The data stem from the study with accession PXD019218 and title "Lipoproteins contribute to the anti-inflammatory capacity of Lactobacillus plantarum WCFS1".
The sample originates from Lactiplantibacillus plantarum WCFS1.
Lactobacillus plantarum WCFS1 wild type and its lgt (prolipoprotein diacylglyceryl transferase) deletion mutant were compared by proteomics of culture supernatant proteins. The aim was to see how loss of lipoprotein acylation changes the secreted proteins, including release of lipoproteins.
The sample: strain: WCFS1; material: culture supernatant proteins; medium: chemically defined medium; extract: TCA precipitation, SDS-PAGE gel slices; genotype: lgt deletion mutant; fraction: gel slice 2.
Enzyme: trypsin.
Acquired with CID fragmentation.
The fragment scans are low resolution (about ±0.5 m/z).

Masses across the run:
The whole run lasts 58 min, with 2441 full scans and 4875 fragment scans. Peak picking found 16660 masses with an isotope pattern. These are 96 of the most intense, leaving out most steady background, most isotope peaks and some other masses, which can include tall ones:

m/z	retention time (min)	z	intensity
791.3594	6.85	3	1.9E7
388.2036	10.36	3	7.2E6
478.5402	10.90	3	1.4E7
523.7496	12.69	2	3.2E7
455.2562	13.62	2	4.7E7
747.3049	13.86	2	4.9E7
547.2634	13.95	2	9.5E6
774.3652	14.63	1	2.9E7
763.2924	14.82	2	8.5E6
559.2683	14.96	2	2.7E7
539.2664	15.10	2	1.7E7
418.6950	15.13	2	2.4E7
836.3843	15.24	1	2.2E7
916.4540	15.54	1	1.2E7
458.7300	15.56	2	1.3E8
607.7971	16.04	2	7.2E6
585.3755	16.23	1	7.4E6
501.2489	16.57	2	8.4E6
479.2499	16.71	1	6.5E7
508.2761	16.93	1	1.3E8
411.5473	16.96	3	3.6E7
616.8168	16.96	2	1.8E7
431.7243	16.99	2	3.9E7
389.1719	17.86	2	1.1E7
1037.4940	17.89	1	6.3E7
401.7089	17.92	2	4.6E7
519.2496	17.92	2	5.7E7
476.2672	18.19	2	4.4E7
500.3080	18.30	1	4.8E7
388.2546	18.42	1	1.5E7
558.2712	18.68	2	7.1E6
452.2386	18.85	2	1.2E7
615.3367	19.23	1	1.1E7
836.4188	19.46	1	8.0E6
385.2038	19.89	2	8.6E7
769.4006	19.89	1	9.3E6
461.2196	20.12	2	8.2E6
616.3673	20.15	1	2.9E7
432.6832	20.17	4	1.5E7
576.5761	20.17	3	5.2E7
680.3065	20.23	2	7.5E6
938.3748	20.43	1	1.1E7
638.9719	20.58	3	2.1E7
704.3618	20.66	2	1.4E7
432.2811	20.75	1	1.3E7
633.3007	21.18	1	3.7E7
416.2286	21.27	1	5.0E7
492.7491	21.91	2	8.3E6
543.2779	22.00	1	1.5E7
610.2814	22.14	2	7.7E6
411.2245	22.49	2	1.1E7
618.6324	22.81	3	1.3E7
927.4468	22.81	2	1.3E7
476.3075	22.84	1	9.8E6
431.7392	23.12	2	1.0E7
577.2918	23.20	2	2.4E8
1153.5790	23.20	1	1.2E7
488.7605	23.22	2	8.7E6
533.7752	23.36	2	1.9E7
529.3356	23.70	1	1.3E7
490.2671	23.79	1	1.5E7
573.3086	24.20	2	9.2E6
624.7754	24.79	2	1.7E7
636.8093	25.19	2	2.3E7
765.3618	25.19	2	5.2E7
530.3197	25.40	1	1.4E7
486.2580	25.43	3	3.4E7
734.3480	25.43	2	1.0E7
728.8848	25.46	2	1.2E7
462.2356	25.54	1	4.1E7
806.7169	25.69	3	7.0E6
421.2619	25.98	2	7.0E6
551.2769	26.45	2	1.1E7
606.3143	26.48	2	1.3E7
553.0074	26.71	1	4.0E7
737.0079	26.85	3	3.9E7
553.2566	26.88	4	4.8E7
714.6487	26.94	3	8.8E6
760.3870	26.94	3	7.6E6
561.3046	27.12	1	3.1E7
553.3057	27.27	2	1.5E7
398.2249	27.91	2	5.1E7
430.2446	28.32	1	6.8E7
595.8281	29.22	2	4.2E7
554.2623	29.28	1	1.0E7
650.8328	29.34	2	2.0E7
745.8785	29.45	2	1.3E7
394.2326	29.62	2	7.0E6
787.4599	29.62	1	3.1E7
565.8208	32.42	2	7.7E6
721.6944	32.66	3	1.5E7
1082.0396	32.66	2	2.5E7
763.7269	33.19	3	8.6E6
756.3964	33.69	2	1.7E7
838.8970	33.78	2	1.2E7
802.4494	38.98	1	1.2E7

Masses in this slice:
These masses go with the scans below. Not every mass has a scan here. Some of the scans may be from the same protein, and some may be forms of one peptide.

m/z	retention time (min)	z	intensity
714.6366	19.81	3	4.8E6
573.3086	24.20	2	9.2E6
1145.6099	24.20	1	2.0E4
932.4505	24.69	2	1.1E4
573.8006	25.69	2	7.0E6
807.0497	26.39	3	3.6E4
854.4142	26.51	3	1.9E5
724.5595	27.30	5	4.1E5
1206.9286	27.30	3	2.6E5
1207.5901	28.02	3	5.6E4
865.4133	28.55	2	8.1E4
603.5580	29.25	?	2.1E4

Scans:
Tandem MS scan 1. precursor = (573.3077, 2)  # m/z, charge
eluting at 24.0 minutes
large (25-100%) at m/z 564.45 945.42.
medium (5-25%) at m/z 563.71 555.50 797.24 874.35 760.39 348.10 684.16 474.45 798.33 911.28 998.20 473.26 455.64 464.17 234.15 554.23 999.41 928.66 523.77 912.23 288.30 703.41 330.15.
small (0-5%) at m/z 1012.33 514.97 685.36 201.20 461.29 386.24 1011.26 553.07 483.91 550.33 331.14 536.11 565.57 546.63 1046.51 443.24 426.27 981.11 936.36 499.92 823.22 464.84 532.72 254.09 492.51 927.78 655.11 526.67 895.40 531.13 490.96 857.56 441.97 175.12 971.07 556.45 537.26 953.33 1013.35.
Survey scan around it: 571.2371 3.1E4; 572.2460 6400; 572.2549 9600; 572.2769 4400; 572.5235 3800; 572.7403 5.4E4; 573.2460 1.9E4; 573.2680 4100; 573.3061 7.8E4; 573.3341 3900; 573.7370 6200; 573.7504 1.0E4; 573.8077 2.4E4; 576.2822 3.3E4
Sequence: VTANGQTWLR
Estimated confidence: secure, 99%
From: Cell wall hydrolase/muramidase (acm2, F9URD9)
Annotated peaks:
mz,ion
175.12,y1
201.20,b2
254.09,b3-H2O
288.30,y2
386.24,b4
426.27,b5-NH3
443.24,b5
473.26,y8²⁺
474.45,y3
523.77,y9²⁺
554.23,b6-NH3
564.45,parent-H2O²⁺
703.41,y5
760.39,y6
874.35,y7
945.42,y8
1046.51,y9

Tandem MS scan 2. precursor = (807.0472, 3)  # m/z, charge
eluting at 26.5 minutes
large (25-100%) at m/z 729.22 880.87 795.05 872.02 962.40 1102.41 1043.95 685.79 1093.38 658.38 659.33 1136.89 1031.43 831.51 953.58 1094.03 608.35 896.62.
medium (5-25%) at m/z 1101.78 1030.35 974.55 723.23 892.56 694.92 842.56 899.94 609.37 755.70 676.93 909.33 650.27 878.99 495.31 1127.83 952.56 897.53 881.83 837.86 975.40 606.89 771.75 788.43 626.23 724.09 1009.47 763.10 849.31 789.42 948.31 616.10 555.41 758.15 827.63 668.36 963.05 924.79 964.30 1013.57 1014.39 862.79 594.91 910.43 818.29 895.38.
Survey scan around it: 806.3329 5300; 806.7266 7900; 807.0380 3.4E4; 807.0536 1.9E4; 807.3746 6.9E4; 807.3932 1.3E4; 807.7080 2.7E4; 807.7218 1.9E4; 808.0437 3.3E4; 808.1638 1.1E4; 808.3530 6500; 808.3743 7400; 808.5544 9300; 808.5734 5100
Sequence: NTPAGNAPSVGTYSAGDTVYYN(+0.98)AK
Estimated confidence: probable, 85%
From: Cell wall hydrolase/muramidase (acm2, F9URD9)
Annotated peaks:
mz,ion
608.35,b7-H2O
616.10,b13²⁺
626.23,b7
676.93,y12²⁺
685.79,b15-H2O²⁺
694.92,b15²⁺
723.23,b8 or b16²⁺
758.15,y6
831.51,b18²⁺
872.02,b19-H2O²⁺
880.87,b19²⁺
909.33,b10
910.43,b10 isotope
953.58,b20-H2O²⁺
962.40,b20²⁺
974.55,y8
975.40,y8 isotope
1031.43,y9
1043.95,b21²⁺
1102.41,y10
1136.89,b23²⁺

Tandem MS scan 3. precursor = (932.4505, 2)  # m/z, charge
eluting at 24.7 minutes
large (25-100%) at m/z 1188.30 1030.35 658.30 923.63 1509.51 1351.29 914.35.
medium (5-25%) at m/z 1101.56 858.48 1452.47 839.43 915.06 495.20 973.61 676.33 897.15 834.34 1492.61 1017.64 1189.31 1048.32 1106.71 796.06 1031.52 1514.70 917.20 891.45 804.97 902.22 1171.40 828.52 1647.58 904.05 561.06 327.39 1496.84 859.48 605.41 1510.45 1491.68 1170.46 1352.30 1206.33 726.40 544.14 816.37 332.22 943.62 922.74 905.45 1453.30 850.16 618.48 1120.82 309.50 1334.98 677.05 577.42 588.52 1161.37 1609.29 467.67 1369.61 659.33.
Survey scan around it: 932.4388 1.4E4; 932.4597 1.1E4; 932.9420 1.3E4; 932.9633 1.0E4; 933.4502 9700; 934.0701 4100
Sequence: APSVGTYSAGDTVYYNAK
Estimated confidence: secure, 99%
From: Cell wall hydrolase/muramidase (acm2, F9URD9)
Annotated peaks:
mz,ion
332.22,y3
495.20,y4 or b6-H2O
658.30,y5
659.33,y5 isotope
676.33,b7
796.06,y15-H2O²⁺
804.97,y15²⁺
816.37,b9-H2O
834.34,b9
839.43,y16-H2O²⁺
858.48,y7
859.48,y7 isotope
891.45,b10
897.15,y17²⁺
923.63,parent-H2O²⁺
973.61,y8
1030.35,y9
1031.52,y9 isotope
1101.56,y10
1170.46,y11-H2O
1171.40,y11-NH3
1188.30,y11
1189.31,y11 isotope
1206.33,b13
1351.29,y12
1352.30,y12 isotope
1369.61,b14
1452.47,y13
1453.30,y13 isotope
1491.68,y14-H2O
1492.61,y14-NH3
1509.51,y14
1510.45,y14 isotope
1514.70,b15-H2O

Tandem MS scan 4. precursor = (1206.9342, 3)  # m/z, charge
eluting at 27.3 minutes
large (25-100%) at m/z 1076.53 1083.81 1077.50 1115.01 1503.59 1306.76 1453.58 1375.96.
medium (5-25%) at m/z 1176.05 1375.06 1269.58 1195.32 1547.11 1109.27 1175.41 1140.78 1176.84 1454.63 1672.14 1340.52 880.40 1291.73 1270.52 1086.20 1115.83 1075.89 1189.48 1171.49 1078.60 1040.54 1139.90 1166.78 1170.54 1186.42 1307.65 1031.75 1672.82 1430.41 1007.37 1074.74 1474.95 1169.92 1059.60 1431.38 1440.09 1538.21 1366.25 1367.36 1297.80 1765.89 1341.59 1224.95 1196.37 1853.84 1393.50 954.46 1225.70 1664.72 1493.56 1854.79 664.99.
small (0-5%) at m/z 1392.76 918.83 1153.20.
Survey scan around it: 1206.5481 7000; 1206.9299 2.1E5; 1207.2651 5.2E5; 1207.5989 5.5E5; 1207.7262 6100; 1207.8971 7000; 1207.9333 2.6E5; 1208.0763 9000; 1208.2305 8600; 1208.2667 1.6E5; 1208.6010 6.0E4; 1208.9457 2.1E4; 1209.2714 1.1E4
Sequence: YLSYSGAQHYVAISGNAATGNTTSKPVTNSQGAFR
Estimated confidence: secure, 99%
From: Cell wall hydrolase/muramidase (acm2, F9URD9)
Annotated peaks:
mz,ion
880.40,y8
954.46,y19²⁺
1007.37,b9
1031.75,y31³⁺ or y21-NH3²⁺
1059.60,y10-NH3
1076.53,y10
1077.50,y10 isotope
1083.81,y22²⁺
1086.20,y32³⁺
1115.01,y33³⁺
1139.90,y23²⁺
1166.78,y24-H2O²⁺
1170.54,b10
1176.05,y24²⁺
1269.58,b11
1270.52,b11 isotope
1291.73,y12
1297.80,y26-H2O²⁺
1306.76,y26²⁺
1340.52,b12
1341.59,b12 isotope
1366.25,y27-H2O²⁺
1375.06,y27²⁺
1392.76,y13
1430.41,y28-H2O²⁺
1453.58,b13
1454.63,b13 isotope
1474.95,y29²⁺
1503.59,y30²⁺
1547.11,y31²⁺
1664.72,y16
1672.14,y33²⁺
1765.89,y17
1853.84,b18
1854.79,b18 isotope

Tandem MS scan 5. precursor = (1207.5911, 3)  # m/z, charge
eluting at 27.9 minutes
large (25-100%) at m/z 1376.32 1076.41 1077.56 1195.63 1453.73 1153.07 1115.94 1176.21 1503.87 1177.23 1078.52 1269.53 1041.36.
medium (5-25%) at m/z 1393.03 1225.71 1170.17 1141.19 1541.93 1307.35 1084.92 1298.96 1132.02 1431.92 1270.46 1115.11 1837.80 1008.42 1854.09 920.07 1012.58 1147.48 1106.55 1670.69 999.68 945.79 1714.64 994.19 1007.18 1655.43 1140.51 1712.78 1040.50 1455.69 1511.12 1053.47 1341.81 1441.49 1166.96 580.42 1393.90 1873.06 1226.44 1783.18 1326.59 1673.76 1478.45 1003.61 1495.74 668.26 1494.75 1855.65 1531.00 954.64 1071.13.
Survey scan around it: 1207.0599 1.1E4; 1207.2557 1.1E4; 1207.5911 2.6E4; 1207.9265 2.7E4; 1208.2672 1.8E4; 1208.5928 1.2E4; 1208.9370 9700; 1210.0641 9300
Sequence: YLSYSGAQHYVAISGN(+0.98)AATGNTTSKPVTNSQGAFR picked at isotope +1
Estimated confidence: outside chance, 25%
Also possible: YLSYSGAQHYVAISGN(+0.98)AATGNTTSKPVTN(+0.98)SQGAFR (outside chance, 15%); YLSYSGAQHYVAISGNAATGN(+0.98)TTSKPVTN(+0.98)SQGAFR (outside chance, 15%); YLSYSGAQHYVAISGN(+0.98)AATGNTTSKPVTNSQ(+0.98)GAFR (outside chance, 5%)
From: Cell wall hydrolase/muramidase (acm2, F9URD9), if the peptide is right
Annotated peaks (top candidate):
mz,ion
954.64,y19²⁺
1007.18,b20²⁺ or b9
1040.50,y21²⁺
1076.41,y10
1077.56,y10 isotope
1140.51,y23²⁺
1153.07,y34³⁺
1176.21,y24²⁺
1225.71,y25²⁺
1269.53,b11
1270.46,b11 isotope
1307.35,y26²⁺
1453.73,b13
1478.45,b29²⁺
1503.87,y30²⁺
1712.78,b16

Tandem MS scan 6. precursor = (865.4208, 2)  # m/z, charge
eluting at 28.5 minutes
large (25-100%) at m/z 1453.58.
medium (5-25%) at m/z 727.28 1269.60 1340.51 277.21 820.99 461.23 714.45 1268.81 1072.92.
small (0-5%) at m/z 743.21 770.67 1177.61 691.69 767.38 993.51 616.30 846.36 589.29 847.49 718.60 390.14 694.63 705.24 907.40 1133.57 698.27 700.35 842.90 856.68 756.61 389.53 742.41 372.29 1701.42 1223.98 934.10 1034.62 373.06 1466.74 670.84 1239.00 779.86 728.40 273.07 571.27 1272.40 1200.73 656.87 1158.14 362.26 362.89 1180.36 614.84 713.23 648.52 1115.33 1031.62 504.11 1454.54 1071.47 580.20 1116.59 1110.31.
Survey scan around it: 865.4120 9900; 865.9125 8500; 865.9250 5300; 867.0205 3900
Sequence: YLSYSGAQHYVAISGN
Estimated confidence: secure, 99%
From: Cell wall hydrolase/muramidase (acm2, F9URD9)
Annotated peaks:
mz,ion
277.21,b2 or y3
372.29,y4-H2O
390.14,y4
461.23,y5
705.24,y7-H2O
714.45,a7
727.28,y14²⁺ or b13²⁺
742.41,b7
1269.60,b11
1340.51,b12
1453.58,y14
1454.54,y14 isotope

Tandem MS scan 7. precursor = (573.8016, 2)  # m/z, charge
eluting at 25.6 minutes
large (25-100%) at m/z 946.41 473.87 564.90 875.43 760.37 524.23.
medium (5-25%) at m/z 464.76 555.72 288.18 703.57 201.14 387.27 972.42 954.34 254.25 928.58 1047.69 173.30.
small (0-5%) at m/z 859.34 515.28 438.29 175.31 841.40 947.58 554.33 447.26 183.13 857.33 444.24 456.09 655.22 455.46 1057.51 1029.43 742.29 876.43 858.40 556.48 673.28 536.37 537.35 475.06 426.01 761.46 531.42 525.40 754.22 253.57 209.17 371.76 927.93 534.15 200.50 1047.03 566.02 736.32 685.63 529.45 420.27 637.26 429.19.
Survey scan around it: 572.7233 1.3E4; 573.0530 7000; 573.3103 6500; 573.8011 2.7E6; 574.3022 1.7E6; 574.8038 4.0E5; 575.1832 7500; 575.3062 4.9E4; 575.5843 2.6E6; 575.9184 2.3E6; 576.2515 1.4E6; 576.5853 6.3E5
Compared with scan 1, the neutral mass is about 0.99 Da heavier. Shared peaks include scan 1's b2, y2, y5, y6 and y9²⁺.
Sequence: VTAN(+0.98)GQTWLR
Estimated confidence: secure, 99%
From: Cell wall hydrolase/muramidase (acm2, F9URD9)
Annotated peaks:
mz,ion
183.13,b2-H2O
201.14,b2
254.25,b3-H2O
288.18,y2
387.27,b4
438.29,y7²⁺
444.24,b5
464.76,y8-H2O²⁺
473.87,y8²⁺
515.28,y9-H2O²⁺
524.23,y9²⁺
554.33,b6-H2O
564.90,parent-H2O²⁺
655.22,b7-H2O
673.28,b7
703.57,y5
742.29,y6-H2O
760.37,y6
761.46,y6 isotope
841.40,b8-H2O
857.33,y7-H2O
859.34,b8
875.43,y7
876.43,y7 isotope
928.58,y8-H2O
946.41,y8
947.58,y8 isotope
972.42,b9
1029.43,y9-H2O

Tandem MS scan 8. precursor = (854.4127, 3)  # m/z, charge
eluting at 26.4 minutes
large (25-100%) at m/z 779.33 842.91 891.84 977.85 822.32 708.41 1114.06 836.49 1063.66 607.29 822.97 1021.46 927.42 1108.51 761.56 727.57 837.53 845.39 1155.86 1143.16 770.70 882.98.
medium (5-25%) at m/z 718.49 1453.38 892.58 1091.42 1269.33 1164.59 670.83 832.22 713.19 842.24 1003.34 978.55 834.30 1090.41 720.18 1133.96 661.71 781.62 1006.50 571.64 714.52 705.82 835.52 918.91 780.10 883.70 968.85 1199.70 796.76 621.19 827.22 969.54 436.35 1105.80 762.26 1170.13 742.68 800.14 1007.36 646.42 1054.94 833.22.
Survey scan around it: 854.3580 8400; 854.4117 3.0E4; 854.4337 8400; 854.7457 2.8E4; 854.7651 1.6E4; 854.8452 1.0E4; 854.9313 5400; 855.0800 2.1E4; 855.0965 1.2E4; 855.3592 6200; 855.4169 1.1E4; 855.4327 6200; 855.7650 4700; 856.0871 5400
Against scan 4, the neutral mass is about 1057.56 Da lighter. Shifted by that mass, divided by the ion's charge: that scan's y16 to 607.29 (y6 here), y17 to 708.41 (y7 here), y33²⁺ to 1143.16 (y23²⁺ here).
Sequence: YLSYSGAQHYVAISGNAATGNTTSK
Estimated confidence: secure, 99%
From: Cell wall hydrolase/muramidase (acm2, F9URD9)
Annotated peaks:
mz,ion
436.35,y4
607.29,y6
670.83,b12²⁺
708.41,y7
718.49,b13-H2O²⁺
727.57,b13²⁺
779.33,y8
882.98,b17-H2O²⁺
891.84,b17²⁺
927.42,b18²⁺
977.85,b19²⁺
1006.50,b20²⁺
1021.46,y11
1063.66,b21²⁺
1108.51,y12
1114.06,b22²⁺
1143.16,y23²⁺
1164.59,b23²⁺
1199.70,y24²⁺

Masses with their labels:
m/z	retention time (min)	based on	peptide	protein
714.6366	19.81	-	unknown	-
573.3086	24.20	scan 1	VTANGQTWLR	acm2
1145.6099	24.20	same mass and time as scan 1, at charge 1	VTANGQTWLR	acm2
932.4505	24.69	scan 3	APSVGTYSAGDTVYYNAK	acm2
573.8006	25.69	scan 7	VTAN(+0.98)GQTWLR	acm2
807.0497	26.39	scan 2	NTPAGNAPSVGTYSAGDTVYYN(+0.98)AK	acm2
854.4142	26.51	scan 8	YLSYSGAQHYVAISGNAATGNTTSK	acm2
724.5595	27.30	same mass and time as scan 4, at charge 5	YLSYSGAQHYVAISGNAATGNTTSKPVTNSQGAFR	acm2
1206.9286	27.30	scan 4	YLSYSGAQHYVAISGNAATGNTTSKPVTNSQGAFR	acm2
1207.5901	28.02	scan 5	YLSYSGAQHYVAISGN(+0.98)AATGNTTSKPVTNSQGAFR picked at isotope +1 (only a guess)	acm2, if the peptide is right
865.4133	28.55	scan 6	YLSYSGAQHYVAISGN	acm2
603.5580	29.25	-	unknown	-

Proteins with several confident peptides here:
- Scans 1, 2, 3, 4, 6, 7 and 8: 6 peptides of Cell wall hydrolase/muramidase (acm2, F9URD9). These scans cover residues 659-727 of its 785 residues. Scan 5 may belong here too.